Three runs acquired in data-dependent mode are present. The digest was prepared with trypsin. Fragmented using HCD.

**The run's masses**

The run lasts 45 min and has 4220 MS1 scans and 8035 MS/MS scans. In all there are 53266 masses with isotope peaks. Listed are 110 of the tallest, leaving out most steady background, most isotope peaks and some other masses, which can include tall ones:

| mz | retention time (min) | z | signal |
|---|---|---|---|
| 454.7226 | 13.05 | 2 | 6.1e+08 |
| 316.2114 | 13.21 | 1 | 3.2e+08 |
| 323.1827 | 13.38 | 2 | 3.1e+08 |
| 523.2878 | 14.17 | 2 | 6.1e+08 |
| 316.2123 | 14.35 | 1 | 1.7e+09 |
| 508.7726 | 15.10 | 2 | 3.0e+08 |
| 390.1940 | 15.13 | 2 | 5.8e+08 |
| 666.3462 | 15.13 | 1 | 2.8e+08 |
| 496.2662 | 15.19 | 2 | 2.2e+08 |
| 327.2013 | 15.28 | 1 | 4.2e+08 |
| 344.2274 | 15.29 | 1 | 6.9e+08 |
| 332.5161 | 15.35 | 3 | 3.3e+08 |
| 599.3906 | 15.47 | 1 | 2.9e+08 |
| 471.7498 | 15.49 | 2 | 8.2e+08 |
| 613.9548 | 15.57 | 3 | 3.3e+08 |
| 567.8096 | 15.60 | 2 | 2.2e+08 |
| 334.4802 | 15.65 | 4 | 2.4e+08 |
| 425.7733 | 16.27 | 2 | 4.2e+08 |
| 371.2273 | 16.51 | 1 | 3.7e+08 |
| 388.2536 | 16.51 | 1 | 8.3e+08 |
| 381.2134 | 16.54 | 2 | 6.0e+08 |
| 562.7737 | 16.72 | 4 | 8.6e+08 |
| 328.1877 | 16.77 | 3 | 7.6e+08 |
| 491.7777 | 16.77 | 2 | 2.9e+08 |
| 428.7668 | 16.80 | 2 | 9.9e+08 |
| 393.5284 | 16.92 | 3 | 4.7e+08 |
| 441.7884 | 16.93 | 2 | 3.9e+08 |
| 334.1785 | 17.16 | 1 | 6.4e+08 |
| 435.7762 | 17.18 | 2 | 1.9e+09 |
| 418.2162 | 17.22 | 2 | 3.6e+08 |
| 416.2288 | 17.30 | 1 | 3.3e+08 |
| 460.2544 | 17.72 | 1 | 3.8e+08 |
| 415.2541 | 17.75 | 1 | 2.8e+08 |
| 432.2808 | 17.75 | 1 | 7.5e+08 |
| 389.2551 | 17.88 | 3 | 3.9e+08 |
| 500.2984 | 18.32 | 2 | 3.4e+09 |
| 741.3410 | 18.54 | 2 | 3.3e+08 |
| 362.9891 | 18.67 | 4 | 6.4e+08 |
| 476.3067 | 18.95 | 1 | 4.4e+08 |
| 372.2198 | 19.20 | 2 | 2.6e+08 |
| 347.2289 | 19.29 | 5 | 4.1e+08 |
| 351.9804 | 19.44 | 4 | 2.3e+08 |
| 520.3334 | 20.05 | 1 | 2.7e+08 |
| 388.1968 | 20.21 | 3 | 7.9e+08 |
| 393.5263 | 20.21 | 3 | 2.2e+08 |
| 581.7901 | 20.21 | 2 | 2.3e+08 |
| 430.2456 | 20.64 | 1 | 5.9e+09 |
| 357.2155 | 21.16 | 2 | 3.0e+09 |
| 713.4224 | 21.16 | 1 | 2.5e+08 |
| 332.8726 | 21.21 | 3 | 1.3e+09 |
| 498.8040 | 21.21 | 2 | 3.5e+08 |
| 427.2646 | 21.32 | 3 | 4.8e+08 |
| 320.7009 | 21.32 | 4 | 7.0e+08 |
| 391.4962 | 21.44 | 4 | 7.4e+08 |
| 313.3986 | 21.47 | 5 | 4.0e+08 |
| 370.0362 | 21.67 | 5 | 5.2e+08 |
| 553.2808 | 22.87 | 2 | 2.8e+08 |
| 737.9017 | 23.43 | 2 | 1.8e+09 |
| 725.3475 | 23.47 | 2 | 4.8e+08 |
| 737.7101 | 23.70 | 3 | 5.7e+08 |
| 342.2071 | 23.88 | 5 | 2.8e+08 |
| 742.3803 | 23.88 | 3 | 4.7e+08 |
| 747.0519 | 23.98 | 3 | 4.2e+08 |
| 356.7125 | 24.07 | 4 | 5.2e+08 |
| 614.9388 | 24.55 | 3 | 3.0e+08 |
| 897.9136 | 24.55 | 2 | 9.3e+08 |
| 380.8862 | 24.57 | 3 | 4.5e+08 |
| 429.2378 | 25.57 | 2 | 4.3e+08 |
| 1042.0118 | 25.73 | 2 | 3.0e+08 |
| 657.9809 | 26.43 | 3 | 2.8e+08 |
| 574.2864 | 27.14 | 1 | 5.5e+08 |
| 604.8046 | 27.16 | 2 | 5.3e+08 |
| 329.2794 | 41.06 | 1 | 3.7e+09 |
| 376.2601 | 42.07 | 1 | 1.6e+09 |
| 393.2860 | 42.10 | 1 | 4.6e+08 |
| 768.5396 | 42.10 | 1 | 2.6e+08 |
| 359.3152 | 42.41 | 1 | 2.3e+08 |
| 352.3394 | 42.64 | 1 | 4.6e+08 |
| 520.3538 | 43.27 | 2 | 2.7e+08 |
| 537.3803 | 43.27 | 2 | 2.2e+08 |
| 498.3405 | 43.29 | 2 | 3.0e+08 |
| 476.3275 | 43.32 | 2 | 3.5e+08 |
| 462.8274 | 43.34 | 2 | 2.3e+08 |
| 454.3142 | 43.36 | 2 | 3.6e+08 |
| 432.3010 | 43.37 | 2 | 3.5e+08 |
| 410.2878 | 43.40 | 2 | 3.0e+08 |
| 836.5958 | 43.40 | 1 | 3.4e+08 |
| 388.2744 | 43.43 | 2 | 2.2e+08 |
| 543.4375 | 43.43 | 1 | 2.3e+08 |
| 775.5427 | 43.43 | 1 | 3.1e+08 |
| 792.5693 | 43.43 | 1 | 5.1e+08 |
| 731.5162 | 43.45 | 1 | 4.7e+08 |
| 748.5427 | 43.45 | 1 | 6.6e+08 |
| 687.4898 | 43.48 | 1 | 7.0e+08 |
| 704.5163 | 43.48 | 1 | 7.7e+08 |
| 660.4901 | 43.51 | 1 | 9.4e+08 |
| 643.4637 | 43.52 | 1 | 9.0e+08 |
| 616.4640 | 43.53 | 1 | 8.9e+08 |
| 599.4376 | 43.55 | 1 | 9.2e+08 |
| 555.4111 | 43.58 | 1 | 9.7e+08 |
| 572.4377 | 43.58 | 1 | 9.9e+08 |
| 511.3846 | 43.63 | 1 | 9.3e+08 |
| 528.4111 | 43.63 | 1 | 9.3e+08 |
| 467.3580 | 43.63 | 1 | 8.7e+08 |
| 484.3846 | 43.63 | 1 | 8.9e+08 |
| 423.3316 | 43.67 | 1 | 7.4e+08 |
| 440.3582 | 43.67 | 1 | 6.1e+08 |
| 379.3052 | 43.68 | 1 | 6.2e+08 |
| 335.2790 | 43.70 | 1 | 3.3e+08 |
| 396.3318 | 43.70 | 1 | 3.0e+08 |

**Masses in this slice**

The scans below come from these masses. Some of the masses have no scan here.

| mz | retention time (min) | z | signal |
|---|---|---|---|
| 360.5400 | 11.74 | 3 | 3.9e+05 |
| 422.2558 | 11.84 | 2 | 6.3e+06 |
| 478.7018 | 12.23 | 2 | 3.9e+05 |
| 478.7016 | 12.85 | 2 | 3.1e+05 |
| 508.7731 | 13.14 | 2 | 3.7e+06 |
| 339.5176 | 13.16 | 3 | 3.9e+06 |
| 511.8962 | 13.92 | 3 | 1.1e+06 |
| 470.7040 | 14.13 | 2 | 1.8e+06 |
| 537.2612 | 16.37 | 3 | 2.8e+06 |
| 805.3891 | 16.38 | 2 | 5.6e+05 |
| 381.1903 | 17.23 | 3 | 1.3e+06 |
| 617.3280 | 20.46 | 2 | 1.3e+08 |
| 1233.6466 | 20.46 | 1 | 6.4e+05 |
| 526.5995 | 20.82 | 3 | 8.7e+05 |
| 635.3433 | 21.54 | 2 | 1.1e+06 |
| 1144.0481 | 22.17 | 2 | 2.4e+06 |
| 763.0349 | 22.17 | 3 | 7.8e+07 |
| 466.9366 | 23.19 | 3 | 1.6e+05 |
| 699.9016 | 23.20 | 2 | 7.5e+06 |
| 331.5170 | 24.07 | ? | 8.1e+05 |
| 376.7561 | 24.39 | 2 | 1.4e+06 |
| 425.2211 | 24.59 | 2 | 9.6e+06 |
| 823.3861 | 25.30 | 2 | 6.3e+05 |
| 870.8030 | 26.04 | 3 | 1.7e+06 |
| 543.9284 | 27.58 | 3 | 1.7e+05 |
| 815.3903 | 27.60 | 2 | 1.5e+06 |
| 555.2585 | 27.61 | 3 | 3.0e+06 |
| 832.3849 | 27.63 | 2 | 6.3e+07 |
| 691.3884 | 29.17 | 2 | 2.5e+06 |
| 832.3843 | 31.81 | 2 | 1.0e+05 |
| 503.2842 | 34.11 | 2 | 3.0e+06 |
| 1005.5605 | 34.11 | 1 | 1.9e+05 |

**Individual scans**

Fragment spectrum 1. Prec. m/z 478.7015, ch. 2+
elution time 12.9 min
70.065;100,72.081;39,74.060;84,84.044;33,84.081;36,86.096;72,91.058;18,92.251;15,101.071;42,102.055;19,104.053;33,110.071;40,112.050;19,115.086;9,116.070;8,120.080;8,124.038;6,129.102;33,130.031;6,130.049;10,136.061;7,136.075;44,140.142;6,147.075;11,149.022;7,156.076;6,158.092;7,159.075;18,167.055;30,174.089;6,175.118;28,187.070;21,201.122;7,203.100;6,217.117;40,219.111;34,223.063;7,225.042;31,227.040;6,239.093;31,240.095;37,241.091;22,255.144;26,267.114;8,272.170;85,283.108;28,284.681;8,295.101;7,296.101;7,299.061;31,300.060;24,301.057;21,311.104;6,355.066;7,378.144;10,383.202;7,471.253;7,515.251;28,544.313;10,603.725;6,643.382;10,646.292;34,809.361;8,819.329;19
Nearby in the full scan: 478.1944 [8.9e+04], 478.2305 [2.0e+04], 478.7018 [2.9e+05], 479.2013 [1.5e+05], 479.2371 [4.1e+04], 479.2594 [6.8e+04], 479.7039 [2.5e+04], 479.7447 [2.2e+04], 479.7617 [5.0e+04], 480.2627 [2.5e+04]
Interpretation: M[+15.9949]YMNEPR
Match probability: 99%
Could also be: nothing close
Fragment ions: 175.118 -> y1 | 272.170 -> y2 | 515.251 -> y4 | 646.292 -> y5 | 809.361 -> y6 | 311.104 -> b2 | 158.092 -> y1-NH3 | 255.144 -> y2-NH3 | 383.202 -> y3-H2O | 378.144 -> b3-CH4SO | 283.108 -> a2 | 70.065 -> immonium P | 84.044 -> immonium E-H2O | 102.055 -> immonium E | 104.053 -> immonium M | 136.075 -> immonium Y

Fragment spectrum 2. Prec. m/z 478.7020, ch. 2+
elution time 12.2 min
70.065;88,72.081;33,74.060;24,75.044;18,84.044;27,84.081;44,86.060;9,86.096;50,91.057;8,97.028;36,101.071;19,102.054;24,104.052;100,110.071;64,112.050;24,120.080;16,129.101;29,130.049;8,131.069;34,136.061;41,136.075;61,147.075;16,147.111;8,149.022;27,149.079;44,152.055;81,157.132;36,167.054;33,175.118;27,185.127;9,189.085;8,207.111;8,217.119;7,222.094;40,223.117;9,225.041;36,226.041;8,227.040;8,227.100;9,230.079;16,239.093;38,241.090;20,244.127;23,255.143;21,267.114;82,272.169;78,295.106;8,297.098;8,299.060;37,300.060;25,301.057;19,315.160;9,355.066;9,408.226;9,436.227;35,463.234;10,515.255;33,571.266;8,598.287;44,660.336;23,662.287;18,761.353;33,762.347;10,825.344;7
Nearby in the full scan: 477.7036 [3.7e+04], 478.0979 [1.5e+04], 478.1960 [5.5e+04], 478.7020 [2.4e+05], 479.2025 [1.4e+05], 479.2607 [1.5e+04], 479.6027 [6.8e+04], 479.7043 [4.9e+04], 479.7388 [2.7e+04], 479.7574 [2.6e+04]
Same precursor as scan 1. A modification may sit on another residue here, which would move the fragments between the two sites. Recurring here: that scan's y1, y2 and y4.
Interpretation: MYM[+15.9949]NEPR
Match probability: 75%
Could also be: nothing close
Fragment ions: 175.118 -> y1 | 272.169 -> y2 | 515.255 -> y4 | 662.287 -> y5 | 825.344 -> y6 | 295.106 -> b2 | 255.143 -> y2-NH3 | 598.287 -> y5-CH4SO | 761.353 -> y6-CH4SO | 267.114 -> a2 | 70.065 -> immonium P | 84.044 -> immonium E-H2O | 102.054 -> immonium E | 104.052 -> immonium M | 136.075 -> immonium Y

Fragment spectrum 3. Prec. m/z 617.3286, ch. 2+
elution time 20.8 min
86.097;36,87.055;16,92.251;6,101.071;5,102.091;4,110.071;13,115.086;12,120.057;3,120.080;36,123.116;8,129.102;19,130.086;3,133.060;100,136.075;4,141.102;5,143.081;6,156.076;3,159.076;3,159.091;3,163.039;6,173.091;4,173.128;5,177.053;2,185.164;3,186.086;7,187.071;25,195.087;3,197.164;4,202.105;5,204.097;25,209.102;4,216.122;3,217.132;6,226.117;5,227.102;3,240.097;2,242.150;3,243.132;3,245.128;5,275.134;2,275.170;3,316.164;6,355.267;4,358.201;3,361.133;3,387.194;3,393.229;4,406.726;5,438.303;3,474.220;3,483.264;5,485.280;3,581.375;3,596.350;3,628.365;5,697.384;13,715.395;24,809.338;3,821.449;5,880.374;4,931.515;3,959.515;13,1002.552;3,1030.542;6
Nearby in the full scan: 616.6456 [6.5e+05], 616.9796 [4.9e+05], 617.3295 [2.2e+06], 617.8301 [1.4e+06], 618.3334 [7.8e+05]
Interpretation: KLLTGDSPFAAN
Match probability: 99%
Could also be: nothing close
Fragment ions: 133.060 -> y1 | 204.097 -> y2 | 275.134 -> y3 | 355.267 -> b3 | 628.365 -> b6 | 715.395 -> b7 | 358.201 -> b7^2 | 406.726 -> b8^2 | 959.515 -> b9 | 1030.542 -> b10 | 186.086 -> y2-H2O | 187.071 -> y2-NH3 | 438.303 -> b4-H2O | 697.384 -> b7-H2O | 931.515 -> a9 | 1002.552 -> a10 | 115.086 -> AA-CO internal | 143.081 -> AA internal | 159.076 -> TG internal | 217.132 -> PF-CO internal | 245.128 -> PF internal | 316.164 -> PFA internal | 361.133 -> TGDS internal | 86.097 -> immonium L/I | 87.055 -> immonium N | 120.080 -> immonium F

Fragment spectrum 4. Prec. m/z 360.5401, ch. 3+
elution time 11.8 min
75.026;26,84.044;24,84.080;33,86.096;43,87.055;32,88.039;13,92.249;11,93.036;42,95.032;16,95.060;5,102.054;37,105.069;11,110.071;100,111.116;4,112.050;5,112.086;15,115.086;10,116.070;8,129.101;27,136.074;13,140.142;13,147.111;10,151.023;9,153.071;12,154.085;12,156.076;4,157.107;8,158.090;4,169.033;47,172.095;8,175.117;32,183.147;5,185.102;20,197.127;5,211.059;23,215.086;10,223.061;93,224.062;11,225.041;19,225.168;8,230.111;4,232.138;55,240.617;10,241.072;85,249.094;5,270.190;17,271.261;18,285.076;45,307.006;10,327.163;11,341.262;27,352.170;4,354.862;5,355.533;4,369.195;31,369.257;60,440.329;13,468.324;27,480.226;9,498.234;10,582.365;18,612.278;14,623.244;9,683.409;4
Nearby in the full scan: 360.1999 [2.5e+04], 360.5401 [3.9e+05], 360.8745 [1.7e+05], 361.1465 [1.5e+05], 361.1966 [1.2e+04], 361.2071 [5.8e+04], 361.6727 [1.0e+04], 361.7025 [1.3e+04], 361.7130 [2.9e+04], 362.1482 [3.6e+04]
Interpretation: RLVVNEHGR
Match probability: 99%
Could also be: nothing close
Fragment ions: 175.117 -> y1 | 232.138 -> y2 | 369.195 -> y3 | 185.102 -> y3^2 | 498.234 -> y4 | 612.278 -> y5 | 270.190 -> b2 | 369.257 -> b3 | 468.324 -> b4 | 582.365 -> b5 | 157.107 -> y1-H2O | 158.090 -> y1-NH3 | 352.170 -> y3-NH3 | 480.226 -> y4-H2O | 240.617 -> y4-H2O^2 | 341.262 -> a3 | 440.329 -> a4 | 354.862 -> parent-NH3^3 | 84.044 -> immonium E-H2O | 86.096 -> immonium L/I | 87.055 -> immonium N | 102.054 -> immonium E | 110.071 -> immonium H | 112.086 -> immonium R-NH3

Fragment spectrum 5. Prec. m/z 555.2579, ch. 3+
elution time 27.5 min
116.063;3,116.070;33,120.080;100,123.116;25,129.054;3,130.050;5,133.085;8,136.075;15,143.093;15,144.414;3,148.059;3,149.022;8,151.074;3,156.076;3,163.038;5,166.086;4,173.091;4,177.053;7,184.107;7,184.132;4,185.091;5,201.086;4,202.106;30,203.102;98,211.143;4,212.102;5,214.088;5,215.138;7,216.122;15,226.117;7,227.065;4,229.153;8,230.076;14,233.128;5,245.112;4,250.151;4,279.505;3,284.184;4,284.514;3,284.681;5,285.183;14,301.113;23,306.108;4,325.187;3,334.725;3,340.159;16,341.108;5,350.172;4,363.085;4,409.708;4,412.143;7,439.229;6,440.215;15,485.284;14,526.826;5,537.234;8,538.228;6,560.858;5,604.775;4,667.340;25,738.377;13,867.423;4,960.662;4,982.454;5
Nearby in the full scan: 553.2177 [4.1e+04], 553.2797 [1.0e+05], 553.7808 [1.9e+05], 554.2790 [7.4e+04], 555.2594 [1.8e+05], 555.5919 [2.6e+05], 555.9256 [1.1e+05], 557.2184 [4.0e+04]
Interpretation: NPQVDIAEDNAFFPS
Match probability: 99%
Could also be: nothing close
Fragment ions: 203.102 -> y2 | 350.172 -> y3 | 212.102 -> b2 | 340.159 -> b3 | 439.229 -> b4 | 667.340 -> b6 | 738.377 -> b7 | 867.423 -> b8 | 982.454 -> b9 | 185.091 -> y2-H2O | 537.234 -> b5-NH3 | 184.107 -> a2 | 173.091 -> AE-CO internal | 201.086 -> AE internal | 226.117 -> PQ internal | 230.076 -> DN internal | 301.113 -> DNA internal | 325.187 -> PQV internal | 440.215 -> PQVD internal | 120.080 -> immonium F

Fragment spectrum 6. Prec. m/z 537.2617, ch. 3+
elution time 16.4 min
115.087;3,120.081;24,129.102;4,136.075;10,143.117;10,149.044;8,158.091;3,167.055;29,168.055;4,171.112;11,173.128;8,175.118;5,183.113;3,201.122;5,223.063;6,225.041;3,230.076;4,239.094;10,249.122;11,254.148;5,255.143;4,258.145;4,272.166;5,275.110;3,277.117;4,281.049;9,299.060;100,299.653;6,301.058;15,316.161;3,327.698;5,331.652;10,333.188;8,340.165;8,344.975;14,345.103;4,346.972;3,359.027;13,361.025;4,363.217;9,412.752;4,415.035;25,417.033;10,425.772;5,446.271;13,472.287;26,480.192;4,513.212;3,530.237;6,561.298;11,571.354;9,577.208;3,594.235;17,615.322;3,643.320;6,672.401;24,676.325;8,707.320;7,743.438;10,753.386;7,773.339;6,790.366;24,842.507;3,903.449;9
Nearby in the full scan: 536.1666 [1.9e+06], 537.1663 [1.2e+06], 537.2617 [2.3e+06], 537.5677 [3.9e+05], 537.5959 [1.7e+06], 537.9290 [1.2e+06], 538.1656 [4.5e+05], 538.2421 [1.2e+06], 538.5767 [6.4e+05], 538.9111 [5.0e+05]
Interpretation: KM[+15.9949]GM[+15.9949]NIINDDITGR
Match probability: 99%
Could also be: nothing close
Fragment ions: 175.118 -> y1 | 333.188 -> y3 | 446.271 -> y4 | 561.298 -> y5 | 676.325 -> y6 | 790.366 -> y7 | 903.449 -> y8 | 480.192 -> b4 | 594.235 -> b5 | 707.320 -> b6 | 158.091 -> y1-NH3 | 316.161 -> y3-NH3 | 773.339 -> y7-NH3 | 530.237 -> b5-CH4SO | 577.208 -> b5-NH3 | 643.320 -> b6-CH4SO

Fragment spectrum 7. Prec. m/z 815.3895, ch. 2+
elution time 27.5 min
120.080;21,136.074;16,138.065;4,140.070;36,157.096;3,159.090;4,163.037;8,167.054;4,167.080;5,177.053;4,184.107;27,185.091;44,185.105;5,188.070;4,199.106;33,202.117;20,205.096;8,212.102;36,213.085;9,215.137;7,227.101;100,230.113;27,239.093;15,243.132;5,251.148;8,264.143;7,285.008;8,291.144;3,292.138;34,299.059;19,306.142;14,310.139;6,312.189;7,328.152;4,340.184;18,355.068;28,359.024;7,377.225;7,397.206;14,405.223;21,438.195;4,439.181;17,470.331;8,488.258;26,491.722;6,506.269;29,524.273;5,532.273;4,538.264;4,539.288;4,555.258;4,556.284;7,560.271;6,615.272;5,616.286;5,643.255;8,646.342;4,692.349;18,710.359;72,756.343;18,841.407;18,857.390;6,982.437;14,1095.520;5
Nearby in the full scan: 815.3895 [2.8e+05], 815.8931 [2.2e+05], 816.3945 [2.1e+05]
Interpretation: QTPEIGYMPGHLTW
Match probability: 90%
Could also be: nothing close
Fragment ions: 205.096 -> y1 | 306.142 -> y2 | 556.284 -> y4 | 710.359 -> y6 | 841.407 -> y7 | 230.113 -> b2 | 692.349 -> y6-H2O | 212.102 -> b2-H2O | 213.085 -> b2-NH3 | 310.139 -> b3-NH3 | 438.195 -> b4-H2O | 439.181 -> b4-NH3 | 202.117 -> a2 | 292.138 -> PGH internal | 340.184 -> PEI internal | 397.206 -> PEIG internal | 405.223 -> PGHL internal | 506.269 -> PGHLT internal | 560.271 -> PEIGY internal | 136.074 -> immonium Y | 159.090 -> immonium W

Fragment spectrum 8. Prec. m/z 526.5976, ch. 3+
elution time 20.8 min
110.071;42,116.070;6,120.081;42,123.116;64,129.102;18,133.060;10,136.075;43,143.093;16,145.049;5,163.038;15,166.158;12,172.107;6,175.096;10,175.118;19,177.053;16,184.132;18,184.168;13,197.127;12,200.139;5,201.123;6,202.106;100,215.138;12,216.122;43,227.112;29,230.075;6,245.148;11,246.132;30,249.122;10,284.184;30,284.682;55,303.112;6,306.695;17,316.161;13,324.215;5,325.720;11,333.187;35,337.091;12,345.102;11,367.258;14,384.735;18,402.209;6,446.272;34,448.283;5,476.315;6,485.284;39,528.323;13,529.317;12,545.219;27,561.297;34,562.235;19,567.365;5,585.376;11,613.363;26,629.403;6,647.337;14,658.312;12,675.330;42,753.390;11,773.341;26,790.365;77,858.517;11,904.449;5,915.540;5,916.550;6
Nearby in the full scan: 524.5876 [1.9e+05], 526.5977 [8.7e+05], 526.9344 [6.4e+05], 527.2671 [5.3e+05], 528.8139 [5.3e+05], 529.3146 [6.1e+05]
Against scan 6, the neutral mass is about 31.99 Da lighter. Recurring here: that scan's y1, y3, y4, y5 and y7. Moved by the same mass: scan 6's b6 to 675.330.
Interpretation: KMGMNIINDDITGR
Match probability: 90%
Could also be: nothing close
Fragment ions: 175.118 -> y1 | 333.187 -> y3 | 446.272 -> y4 | 561.297 -> y5 | 790.365 -> y7 | 675.330 -> b6 | 316.161 -> y3-NH3 | 773.341 -> y7-NH3 | 545.219 -> b5-NH3 | 647.337 -> a6 | 303.112 -> GMN internal | 345.102 -> NDD internal

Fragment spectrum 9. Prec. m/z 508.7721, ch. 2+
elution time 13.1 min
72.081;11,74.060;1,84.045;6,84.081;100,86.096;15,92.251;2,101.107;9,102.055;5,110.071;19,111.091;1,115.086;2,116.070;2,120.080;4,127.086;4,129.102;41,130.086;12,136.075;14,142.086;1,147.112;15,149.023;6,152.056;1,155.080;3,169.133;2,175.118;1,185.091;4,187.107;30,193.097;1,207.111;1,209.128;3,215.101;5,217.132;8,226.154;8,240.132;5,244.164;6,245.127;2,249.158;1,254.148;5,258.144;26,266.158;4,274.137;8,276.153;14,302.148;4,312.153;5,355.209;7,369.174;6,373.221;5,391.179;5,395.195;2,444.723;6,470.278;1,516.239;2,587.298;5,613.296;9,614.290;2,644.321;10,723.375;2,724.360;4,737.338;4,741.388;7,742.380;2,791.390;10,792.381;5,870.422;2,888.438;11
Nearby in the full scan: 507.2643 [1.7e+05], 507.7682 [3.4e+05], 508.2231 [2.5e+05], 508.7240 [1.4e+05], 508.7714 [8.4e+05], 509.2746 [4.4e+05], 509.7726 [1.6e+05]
Interpretation: KPFGPVDEK
Match probability: 99%
Could also be: nothing close
Fragment ions: 147.112 -> y1 | 276.153 -> y2 | 391.179 -> y3 | 587.298 -> y5 | 644.321 -> y6 | 791.390 -> y7 | 888.438 -> y8 | 444.723 -> y8^2 | 226.154 -> b2 | 373.221 -> b3 | 741.388 -> b7 | 870.422 -> b8 | 129.102 -> y1-H2O | 130.086 -> y1-NH3 | 258.144 -> y2-H2O | 209.128 -> b2-NH3 | 355.209 -> b3-H2O | 207.111 -> b4-NH3^2 | 723.375 -> b7-H2O | 724.360 -> b7-NH3 | 101.107 -> a1 | 254.148 -> GPV internal | 302.148 -> PFG internal | 312.153 -> PVD internal | 369.174 -> GPVD internal | 613.296 -> PFGPVD internal | 72.081 -> immonium V | 84.045 -> immonium E-H2O | 84.081 -> immonium K-NH3 | 102.055 -> immonium E | 120.080 -> immonium F

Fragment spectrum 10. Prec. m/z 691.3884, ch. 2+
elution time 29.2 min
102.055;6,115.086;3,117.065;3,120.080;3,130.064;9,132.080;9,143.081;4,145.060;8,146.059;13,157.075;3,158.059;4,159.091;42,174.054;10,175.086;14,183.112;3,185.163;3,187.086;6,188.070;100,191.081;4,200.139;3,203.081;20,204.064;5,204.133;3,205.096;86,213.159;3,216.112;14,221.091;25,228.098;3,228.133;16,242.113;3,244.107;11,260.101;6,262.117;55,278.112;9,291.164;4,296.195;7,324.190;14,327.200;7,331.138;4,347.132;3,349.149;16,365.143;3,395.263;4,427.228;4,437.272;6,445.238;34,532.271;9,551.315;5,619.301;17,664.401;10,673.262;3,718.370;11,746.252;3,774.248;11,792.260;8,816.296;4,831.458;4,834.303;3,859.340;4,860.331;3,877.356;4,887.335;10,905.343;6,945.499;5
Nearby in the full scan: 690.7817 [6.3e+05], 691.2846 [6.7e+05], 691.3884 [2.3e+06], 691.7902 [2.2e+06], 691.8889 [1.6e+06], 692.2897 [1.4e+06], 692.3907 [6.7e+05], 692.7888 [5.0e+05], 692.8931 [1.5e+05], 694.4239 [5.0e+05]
Interpretation: [-17.0265]-QLVLNLVSSPGSGK
Match probability: 99%
Could also be: nothing close
Fragment ions: 204.133 -> y2 | 291.164 -> y3 | 445.238 -> y5 | 532.271 -> y6 | 619.301 -> y7 | 718.370 -> y8 | 831.458 -> y9 | 945.499 -> y10 | 324.190 -> b3 | 437.272 -> b4 | 551.315 -> b5 | 664.401 -> b6 | 427.228 -> y5-H2O | 296.195 -> a3

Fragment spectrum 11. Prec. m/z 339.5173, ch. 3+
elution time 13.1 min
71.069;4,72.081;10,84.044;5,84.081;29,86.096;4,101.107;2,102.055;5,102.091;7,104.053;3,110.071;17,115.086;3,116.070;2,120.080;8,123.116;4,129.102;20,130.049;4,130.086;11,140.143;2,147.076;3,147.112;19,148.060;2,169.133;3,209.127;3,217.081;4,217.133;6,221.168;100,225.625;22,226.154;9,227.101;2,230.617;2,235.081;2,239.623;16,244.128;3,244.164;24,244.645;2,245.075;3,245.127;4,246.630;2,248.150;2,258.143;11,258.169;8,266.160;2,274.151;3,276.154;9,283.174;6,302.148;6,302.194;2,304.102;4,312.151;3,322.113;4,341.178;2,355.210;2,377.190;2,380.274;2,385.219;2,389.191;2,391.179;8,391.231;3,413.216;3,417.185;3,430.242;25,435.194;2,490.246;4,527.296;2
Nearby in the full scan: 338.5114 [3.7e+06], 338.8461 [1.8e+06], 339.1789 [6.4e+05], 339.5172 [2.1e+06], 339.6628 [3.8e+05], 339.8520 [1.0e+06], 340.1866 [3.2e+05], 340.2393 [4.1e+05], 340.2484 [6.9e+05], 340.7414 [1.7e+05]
Same neutral mass as scan 9, at another charge and at about the same time. The peaks in common include that scan's b2, y1, y2 and y3.
Interpretation: KPFGPVDEK
Match probability: 99%
Could also be: nothing close
Fragment ions: 147.112 -> y1 | 276.154 -> y2 | 391.179 -> y3 | 490.246 -> y4 | 226.154 -> b2 | 430.242 -> b4 | 527.296 -> b5 | 129.102 -> y1-H2O | 130.086 -> y1-NH3 | 258.143 -> y2-H2O | 209.127 -> b2-NH3 | 355.210 -> b3-H2O | 413.216 -> b4-NH3 | 101.107 -> a1 | 302.148 -> PFG internal | 312.151 -> PVD internal | 72.081 -> immonium V | 84.044 -> immonium E-H2O | 84.081 -> immonium K-NH3 | 102.055 -> immonium E | 120.080 -> immonium F

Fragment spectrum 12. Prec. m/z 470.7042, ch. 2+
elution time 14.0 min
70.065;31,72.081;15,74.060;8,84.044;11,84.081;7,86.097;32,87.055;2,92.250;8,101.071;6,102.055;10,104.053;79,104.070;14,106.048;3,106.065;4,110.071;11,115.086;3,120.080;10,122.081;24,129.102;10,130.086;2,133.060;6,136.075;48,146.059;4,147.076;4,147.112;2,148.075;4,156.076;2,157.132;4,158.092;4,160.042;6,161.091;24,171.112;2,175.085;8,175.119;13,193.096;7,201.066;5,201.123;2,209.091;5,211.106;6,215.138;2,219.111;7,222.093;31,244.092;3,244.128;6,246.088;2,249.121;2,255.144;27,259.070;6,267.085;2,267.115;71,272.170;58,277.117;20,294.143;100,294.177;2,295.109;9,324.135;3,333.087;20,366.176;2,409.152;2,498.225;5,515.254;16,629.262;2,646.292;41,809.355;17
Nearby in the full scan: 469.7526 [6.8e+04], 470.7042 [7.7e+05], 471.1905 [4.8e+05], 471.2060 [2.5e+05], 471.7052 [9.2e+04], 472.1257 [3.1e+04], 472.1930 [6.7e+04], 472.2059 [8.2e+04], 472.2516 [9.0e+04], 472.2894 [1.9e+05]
Against scan 1, the neutral mass is about 15.99 Da lighter. Shared peaks include that scan's y1, y2, y4, y5 and y6. Moved by the same mass: scan 1's b2 to 295.109.
Interpretation: MYMNEPR
Match probability: 98%
Could also be: nothing close
Fragment ions: 175.119 -> y1 | 272.170 -> y2 | 515.254 -> y4 | 646.292 -> y5 | 809.355 -> y6 | 295.109 -> b2 | 158.092 -> y1-NH3 | 255.144 -> y2-NH3 | 498.225 -> y4-NH3 | 629.262 -> y5-NH3 | 267.115 -> a2 | 244.092 -> NE internal | 246.088 -> MN internal | 409.152 -> YMN internal | 70.065 -> immonium P | 84.044 -> immonium E-H2O | 87.055 -> immonium N | 102.055 -> immonium E | 104.053 -> immonium M | 136.075 -> immonium Y

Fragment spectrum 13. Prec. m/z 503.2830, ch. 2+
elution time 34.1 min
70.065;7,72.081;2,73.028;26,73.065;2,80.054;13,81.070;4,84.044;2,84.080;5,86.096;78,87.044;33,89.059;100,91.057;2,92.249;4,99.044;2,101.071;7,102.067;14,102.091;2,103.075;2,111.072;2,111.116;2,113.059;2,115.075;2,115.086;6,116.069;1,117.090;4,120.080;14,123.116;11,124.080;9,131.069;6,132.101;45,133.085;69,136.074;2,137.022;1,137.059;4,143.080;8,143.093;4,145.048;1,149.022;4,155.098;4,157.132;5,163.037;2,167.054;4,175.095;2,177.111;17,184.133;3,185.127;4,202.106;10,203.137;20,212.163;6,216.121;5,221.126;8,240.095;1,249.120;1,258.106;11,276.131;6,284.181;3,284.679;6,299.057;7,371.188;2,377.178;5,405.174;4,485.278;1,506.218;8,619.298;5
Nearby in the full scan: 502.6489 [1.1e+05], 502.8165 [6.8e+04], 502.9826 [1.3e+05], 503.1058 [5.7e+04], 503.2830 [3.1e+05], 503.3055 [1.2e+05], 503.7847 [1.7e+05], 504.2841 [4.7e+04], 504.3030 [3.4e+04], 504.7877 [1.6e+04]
Interpretation: TFQEILAAL
Match probability: 99%
Could also be: nothing close
Fragment ions: 132.101 -> y1 | 203.137 -> y2 | 249.120 -> b2 | 377.178 -> b3 | 506.218 -> b4 | 619.298 -> b5 | 185.127 -> y2-H2O | 221.126 -> a2 | 371.188 -> QEI internal | 405.174 -> FQE internal | 84.044 -> immonium E-H2O | 86.096 -> immonium L/I | 101.071 -> immonium Q | 120.080 -> immonium F

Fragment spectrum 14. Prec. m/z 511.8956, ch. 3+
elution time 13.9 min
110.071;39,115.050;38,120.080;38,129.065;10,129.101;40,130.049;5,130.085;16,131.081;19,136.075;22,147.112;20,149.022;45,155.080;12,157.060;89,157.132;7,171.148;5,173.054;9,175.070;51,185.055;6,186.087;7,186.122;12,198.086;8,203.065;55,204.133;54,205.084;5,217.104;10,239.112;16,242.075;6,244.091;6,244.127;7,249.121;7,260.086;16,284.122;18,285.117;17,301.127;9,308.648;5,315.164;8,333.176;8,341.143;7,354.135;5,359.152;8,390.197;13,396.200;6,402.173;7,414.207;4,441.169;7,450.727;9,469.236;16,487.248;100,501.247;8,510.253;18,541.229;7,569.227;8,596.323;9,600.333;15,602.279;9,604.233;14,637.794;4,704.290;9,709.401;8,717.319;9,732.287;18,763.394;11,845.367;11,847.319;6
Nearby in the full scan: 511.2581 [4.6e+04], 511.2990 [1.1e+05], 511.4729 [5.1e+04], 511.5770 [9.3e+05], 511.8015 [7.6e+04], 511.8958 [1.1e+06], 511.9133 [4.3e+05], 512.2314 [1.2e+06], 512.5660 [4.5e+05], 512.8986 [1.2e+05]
Interpretation: SDGASDTHYIPGEGK
Match probability: 90%
Could also be: nothing close
Fragment ions: 147.112 -> y1 | 204.133 -> y2 | 333.176 -> y3 | 390.197 -> y4 | 487.248 -> y5 | 244.127 -> y5^2 | 600.333 -> y6 | 763.394 -> y7 | 450.727 -> y8^2 | 501.247 -> y9^2 | 602.279 -> y11^2 | 637.794 -> y12^2 | 203.065 -> b2 | 260.086 -> b3 | 129.101 -> y1-H2O | 130.085 -> y1-NH3 | 186.122 -> y2-H2O | 315.164 -> y3-H2O | 469.236 -> y5-H2O | 185.055 -> b2-H2O | 242.075 -> b3-H2O | 175.070 -> a2 | 129.065 -> GA internal | 155.080 -> PG internal | 173.054 -> DG internal | 239.112 -> TH internal | 244.091 -> DGA internal | 284.122 -> PGE internal | 301.127 -> HY internal | 341.143 -> PGEG internal | 402.173 -> THY internal | 441.169 -> SDTH internal | 110.071 -> immonium H | 136.075 -> immonium Y

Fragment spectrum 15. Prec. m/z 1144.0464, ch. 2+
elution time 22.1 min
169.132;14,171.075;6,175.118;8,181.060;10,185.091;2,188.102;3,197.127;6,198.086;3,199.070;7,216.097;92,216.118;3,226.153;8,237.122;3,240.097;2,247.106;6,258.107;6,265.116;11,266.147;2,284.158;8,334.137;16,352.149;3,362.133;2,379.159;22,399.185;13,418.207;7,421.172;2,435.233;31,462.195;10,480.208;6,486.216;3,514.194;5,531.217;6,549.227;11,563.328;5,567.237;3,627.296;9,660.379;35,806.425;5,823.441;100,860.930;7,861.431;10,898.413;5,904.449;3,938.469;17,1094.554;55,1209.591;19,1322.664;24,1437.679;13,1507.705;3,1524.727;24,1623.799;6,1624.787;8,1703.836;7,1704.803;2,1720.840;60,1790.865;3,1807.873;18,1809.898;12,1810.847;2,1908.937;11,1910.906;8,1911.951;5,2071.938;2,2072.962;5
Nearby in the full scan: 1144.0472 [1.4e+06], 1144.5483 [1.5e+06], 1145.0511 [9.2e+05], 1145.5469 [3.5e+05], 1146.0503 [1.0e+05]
Interpretation: SQYTSPVSDLDGVDYPKPYR
Match probability: 99%
Could also be: nothing close
Fragment ions: 175.118 -> y1 | 435.233 -> y3 | 563.328 -> y4 | 660.379 -> y5 | 823.441 -> y6 | 938.469 -> y7 | 1094.554 -> y9 | 1209.591 -> y10 | 1322.664 -> y11 | 1437.679 -> y12 | 1524.727 -> y13 | 1623.799 -> y14 | 1720.840 -> y15 | 860.930 -> y15^2 | 1807.873 -> y16 | 904.449 -> y16^2 | 1908.937 -> y17 | 216.097 -> b2 | 379.159 -> b3 | 480.208 -> b4 | 567.237 -> b5 | 418.207 -> y3-NH3 | 806.425 -> y6-NH3 | 1507.705 -> y13-NH3 | 1703.836 -> y15-NH3 | 1790.865 -> y16-NH3 | 198.086 -> b2-H2O | 199.070 -> b2-NH3 | 362.133 -> b3-NH3 | 462.195 -> b4-H2O | 549.227 -> b5-H2O | 188.102 -> a2 | 169.132 -> PV-CO internal | 185.091 -> SP internal | 197.127 -> PV internal | 226.153 -> PK internal | 237.122 -> YT-CO internal | 247.106 -> YT-H2O internal | 265.116 -> YT internal | 266.147 -> SPV-H2O internal | 284.158 -> SPV internal | 334.137 -> YTS-H2O internal | 352.149 -> YTS internal | 399.185 -> PVSD internal | 627.296 -> PVSDLD internal | 861.431 -> y15^2 iso1

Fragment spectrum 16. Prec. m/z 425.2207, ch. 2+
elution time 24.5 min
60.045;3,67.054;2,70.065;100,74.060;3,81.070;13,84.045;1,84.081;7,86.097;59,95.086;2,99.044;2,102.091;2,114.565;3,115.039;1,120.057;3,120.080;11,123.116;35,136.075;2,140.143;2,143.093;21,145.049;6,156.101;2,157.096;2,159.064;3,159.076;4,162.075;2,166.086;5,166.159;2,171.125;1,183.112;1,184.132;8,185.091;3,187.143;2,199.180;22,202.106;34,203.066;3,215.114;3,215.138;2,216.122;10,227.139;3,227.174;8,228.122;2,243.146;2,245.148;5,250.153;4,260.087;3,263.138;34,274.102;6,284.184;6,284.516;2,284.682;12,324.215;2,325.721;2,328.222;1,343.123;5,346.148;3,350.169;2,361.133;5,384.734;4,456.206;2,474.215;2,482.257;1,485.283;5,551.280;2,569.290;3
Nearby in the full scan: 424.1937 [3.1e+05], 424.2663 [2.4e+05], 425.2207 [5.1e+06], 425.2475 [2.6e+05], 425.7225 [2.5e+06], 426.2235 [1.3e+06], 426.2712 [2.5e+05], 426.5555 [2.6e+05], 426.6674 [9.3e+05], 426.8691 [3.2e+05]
Interpretation: LLTGDSPF
Match probability: 45%
Could also be: nothing close
Fragment ions: 166.086 -> y1 | 263.138 -> y2 | 350.169 -> y3 | 227.174 -> b2 | 328.222 -> b3 | 482.257 -> b5-H2O | 569.290 -> b6-H2O | 199.180 -> a2 | 157.096 -> SP-CO internal | 159.076 -> TG internal | 185.091 -> SP internal | 187.143 -> LT-CO internal | 203.066 -> DS internal | 215.138 -> LT internal | 260.087 -> GDS internal | 274.102 -> TGD internal | 361.133 -> TGDS internal | 60.045 -> immonium S | 70.065 -> immonium P | 74.060 -> immonium T | 86.097 -> immonium L/I | 120.080 -> immonium F

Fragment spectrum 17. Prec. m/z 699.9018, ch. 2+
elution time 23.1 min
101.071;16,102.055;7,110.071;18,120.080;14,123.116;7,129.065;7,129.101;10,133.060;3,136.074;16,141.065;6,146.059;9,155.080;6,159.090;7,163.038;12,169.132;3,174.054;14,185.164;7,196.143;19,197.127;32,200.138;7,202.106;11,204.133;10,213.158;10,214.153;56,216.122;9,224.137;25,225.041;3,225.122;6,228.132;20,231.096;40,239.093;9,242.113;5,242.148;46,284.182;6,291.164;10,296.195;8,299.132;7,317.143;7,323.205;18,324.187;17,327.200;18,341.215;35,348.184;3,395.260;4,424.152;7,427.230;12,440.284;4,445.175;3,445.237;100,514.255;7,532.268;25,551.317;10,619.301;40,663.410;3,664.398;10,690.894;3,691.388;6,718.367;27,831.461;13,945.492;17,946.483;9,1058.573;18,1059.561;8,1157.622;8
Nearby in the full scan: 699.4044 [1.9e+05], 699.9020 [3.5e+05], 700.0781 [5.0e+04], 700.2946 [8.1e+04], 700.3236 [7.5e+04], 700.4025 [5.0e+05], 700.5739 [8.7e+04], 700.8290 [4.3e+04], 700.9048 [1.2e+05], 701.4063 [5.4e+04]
Compared with scan 10, the neutral mass is about 17.03 Da heavier. The peaks in common include scan 10's y2, y3, y5, y6, y7, y8 and y10. Moved by the same mass: that scan's b3 to 341.215.
Interpretation: QLVLNLVSSPGSGK
Match probability: 99%
Could also be: nothing close
Fragment ions: 204.133 -> y2 | 291.164 -> y3 | 348.184 -> y4 | 445.237 -> y5 | 532.268 -> y6 | 619.301 -> y7 | 718.367 -> y8 | 945.492 -> y10 | 1058.573 -> y11 | 242.148 -> b2 | 341.215 -> b3 | 129.101 -> y1-H2O | 427.230 -> y5-H2O | 514.255 -> y6-H2O | 224.137 -> b2-H2O | 225.122 -> b2-NH3 | 323.205 -> b3-H2O | 324.187 -> b3-NH3 | 551.317 -> b5-NH3 | 663.410 -> b6-H2O | 664.398 -> b6-NH3 | 101.071 -> a1 | 214.153 -> a2 | 690.894 -> parent-H2O^2 | 691.388 -> parent-NH3^2 | 155.080 -> PG internal | 185.164 -> LV-CO internal | 200.138 -> LN-CO internal | 213.158 -> LV internal | 228.132 -> LN internal | 242.113 -> SPG internal | 299.132 -> PGSG internal | 327.200 -> VLN internal | 440.284 -> LVLN internal

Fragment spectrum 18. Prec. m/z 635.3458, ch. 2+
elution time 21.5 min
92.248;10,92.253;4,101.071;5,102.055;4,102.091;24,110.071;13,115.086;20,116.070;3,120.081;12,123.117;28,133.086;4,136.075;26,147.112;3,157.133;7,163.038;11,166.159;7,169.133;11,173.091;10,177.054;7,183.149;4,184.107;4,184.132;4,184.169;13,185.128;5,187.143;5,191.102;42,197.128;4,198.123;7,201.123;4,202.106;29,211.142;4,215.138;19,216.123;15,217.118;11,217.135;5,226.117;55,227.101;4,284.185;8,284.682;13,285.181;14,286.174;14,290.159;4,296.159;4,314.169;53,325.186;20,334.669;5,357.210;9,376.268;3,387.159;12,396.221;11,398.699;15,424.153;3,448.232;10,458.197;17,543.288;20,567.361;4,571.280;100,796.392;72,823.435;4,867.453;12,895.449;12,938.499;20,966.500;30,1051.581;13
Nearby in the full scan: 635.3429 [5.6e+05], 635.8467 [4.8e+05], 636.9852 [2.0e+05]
Interpretation: RDDAIPQVALTA
Match probability: 99%
Could also be: nothing close
Fragment ions: 191.102 -> y2 | 387.159 -> b3 | 458.197 -> b4 | 571.280 -> b5 | 334.669 -> b6^2 | 796.392 -> b7 | 398.699 -> b7^2 | 895.449 -> b8 | 448.232 -> b8^2 | 966.500 -> b9 | 173.091 -> y2-H2O | 286.174 -> y3-H2O | 357.210 -> y4-H2O | 543.288 -> a5 | 938.499 -> a9 | 325.186 -> PQV internal | 396.221 -> PQVA internal | 101.071 -> immonium Q

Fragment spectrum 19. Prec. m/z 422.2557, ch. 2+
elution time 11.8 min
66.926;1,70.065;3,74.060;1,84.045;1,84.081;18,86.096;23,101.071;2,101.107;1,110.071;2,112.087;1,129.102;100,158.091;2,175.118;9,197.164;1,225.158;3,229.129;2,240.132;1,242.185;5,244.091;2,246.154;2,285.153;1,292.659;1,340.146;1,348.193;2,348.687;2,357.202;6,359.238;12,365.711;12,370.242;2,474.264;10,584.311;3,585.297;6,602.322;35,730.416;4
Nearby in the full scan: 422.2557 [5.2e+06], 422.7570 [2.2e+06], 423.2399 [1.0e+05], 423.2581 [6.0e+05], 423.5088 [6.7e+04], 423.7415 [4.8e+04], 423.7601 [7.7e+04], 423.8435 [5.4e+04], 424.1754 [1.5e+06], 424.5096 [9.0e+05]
Interpretation: LKQDLAR
Match probability: 98%
Could also be: nothing close
Fragment ions: 175.118 -> y1 | 246.154 -> y2 | 359.238 -> y3 | 474.264 -> y4 | 602.322 -> y5 | 730.416 -> y6 | 365.711 -> y6^2 | 242.185 -> b2 | 370.242 -> b3 | 158.091 -> y1-NH3 | 229.129 -> y2-NH3 | 584.311 -> y5-H2O | 585.297 -> y5-NH3 | 292.659 -> y5-H2O^2 | 357.202 -> y6-NH3^2 | 225.158 -> b2-NH3 | 244.091 -> QD internal | 84.045 -> immonium Q-NH3 | 84.081 -> immonium K-NH3 | 86.096 -> immonium L/I | 101.071 -> immonium Q | 101.107 -> immonium K | 112.087 -> immonium R-NH3

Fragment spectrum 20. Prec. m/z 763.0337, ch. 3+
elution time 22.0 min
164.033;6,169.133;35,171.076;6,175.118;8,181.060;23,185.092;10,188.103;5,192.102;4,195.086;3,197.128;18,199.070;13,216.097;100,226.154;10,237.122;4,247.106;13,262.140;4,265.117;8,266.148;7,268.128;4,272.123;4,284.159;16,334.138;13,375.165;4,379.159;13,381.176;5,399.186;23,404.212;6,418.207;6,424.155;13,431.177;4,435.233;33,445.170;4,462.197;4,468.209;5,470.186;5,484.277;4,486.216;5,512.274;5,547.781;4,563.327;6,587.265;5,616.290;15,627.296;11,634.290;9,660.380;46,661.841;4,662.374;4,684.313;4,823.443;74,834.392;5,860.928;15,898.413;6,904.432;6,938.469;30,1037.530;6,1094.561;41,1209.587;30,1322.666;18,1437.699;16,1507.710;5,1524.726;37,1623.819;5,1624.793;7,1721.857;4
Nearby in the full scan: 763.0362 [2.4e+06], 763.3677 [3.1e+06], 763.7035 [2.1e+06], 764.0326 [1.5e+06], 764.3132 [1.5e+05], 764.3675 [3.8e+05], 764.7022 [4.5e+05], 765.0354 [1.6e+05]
The same neutral mass as scan 15, at another charge and at about the same time. Recurring here: that scan's y6, y7, y9, y10, y11, y12, y13 and y15^2.
Interpretation: SQYTSPVSDLDGVDYPKPYR
Match probability: 99%
Could also be: nothing close
Fragment ions: 175.118 -> y1 | 435.233 -> y3 | 563.327 -> y4 | 660.380 -> y5 | 823.443 -> y6 | 938.469 -> y7 | 1037.530 -> y8 | 1094.561 -> y9 | 547.781 -> y9^2 | 1209.587 -> y10 | 1322.666 -> y11 | 661.841 -> y11^2 | 1437.699 -> y12 | 1524.726 -> y13 | 860.928 -> y15^2 | 216.097 -> b2 | 379.159 -> b3 | 418.207 -> y3-NH3 | 1507.710 -> y13-NH3 | 199.070 -> b2-NH3 | 462.197 -> b4-H2O | 188.103 -> a2 | 169.133 -> PV-CO internal | 185.092 -> SP internal | 197.128 -> PV internal | 226.154 -> PK internal | 237.122 -> YT-CO internal | 247.106 -> YT-H2O internal | 265.117 -> YT internal | 266.148 -> SPV-H2O internal | 272.123 -> DGV internal | 284.159 -> SPV internal | 399.186 -> PVSD internal | 431.177 -> SDLD internal | 627.296 -> PVSDLD internal

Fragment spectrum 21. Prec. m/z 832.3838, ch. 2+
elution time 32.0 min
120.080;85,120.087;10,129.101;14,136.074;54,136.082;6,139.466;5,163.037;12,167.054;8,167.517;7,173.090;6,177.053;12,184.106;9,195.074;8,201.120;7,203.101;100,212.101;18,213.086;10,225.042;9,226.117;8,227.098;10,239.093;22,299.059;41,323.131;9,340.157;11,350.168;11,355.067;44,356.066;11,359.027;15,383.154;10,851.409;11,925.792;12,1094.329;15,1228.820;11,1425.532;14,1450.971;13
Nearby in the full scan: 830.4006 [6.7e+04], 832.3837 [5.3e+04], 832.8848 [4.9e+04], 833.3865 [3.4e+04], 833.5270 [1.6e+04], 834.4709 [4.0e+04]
Interpretation: NPQVDIAEDNAFFPS
Match probability: 45%
Could also be: nothing close
Fragment ions: 203.101 -> y2 | 350.168 -> y3 | 212.101 -> b2 | 340.157 -> b3 | 195.074 -> b2-NH3 | 323.131 -> b3-NH3 | 184.106 -> a2 | 120.080 -> immonium F

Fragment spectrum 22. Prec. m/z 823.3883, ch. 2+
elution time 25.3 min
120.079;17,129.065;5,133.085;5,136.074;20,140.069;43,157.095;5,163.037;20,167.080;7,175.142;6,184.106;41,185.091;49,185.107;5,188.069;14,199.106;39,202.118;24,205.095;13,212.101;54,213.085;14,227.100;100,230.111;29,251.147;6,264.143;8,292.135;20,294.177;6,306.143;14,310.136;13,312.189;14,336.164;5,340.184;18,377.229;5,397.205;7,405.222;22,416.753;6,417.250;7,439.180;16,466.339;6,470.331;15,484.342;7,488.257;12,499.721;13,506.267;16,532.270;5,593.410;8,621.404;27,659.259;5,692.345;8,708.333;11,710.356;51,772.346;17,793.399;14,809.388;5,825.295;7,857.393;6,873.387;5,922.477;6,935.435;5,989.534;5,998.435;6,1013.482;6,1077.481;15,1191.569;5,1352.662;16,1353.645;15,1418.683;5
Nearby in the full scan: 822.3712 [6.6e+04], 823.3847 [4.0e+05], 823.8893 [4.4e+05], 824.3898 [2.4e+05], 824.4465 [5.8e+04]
Relative to scan 7, this peptide measures about 16.00 Da heavier. Recurring here: scan 7's b2, y1, y2 and y6. Shifted by that mass: scan 7's y7 to 857.393.
Interpretation: QTPEIGYM[+15.9949]PGHLTW
Match probability: 90%
Could also be: nothing close
Fragment ions: 205.095 -> y1 | 306.143 -> y2 | 710.356 -> y6 | 857.393 -> y7 | 1077.481 -> y9 | 230.111 -> b2 | 692.345 -> y6-H2O | 1013.482 -> y9-CH4SO | 212.101 -> b2-H2O | 213.085 -> b2-NH3 | 310.136 -> b3-NH3 | 439.180 -> b4-NH3 | 772.346 -> b7-NH3 | 202.118 -> a2 | 340.184 -> PEI internal | 397.205 -> PEIG internal | 405.222 -> PGHL internal | 506.267 -> PGHLT internal | 136.074 -> immonium Y

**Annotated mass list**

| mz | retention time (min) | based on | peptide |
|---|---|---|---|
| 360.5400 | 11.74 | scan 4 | RLVVNEHGR |
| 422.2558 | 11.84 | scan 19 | LKQDLAR |
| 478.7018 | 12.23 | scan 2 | MYM[+15.9949]NEPR (uncertain) |
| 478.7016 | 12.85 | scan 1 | M[+15.9949]YMNEPR |
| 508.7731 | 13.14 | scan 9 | KPFGPVDEK |
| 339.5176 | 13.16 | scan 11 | KPFGPVDEK |
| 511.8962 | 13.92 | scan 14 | SDGASDTHYIPGEGK |
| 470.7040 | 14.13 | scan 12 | MYMNEPR |
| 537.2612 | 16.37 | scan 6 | KM[+15.9949]GM[+15.9949]NIINDDITGR |
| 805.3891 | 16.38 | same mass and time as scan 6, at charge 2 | KM[+15.9949]GM[+15.9949]NIINDDITGR |
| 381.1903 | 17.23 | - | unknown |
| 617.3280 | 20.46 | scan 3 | KLLTGDSPFAAN |
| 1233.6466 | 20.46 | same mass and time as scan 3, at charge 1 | KLLTGDSPFAAN |
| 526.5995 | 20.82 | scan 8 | KMGMNIINDDITGR |
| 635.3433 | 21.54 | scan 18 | RDDAIPQVALTA |
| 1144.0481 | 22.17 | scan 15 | SQYTSPVSDLDGVDYPKPYR |
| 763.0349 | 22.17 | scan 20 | SQYTSPVSDLDGVDYPKPYR |
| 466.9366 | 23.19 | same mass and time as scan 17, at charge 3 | QLVLNLVSSPGSGK |
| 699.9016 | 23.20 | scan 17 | QLVLNLVSSPGSGK |
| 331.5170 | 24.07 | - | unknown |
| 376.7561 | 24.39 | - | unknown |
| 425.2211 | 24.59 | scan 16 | LLTGDSPF (only a guess) |
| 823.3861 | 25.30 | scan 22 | QTPEIGYM[+15.9949]PGHLTW |
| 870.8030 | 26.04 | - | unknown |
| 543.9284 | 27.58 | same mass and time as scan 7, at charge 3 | QTPEIGYMPGHLTW |
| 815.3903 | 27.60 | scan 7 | QTPEIGYMPGHLTW |
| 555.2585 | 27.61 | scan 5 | NPQVDIAEDNAFFPS |
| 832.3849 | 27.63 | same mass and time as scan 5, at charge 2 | NPQVDIAEDNAFFPS |
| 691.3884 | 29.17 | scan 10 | [-17.0265]-QLVLNLVSSPGSGK |
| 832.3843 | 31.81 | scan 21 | NPQVDIAEDNAFFPS (only a guess) |
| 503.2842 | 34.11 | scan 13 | TFQEILAAL |
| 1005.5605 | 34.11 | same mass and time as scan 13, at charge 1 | TFQEILAAL |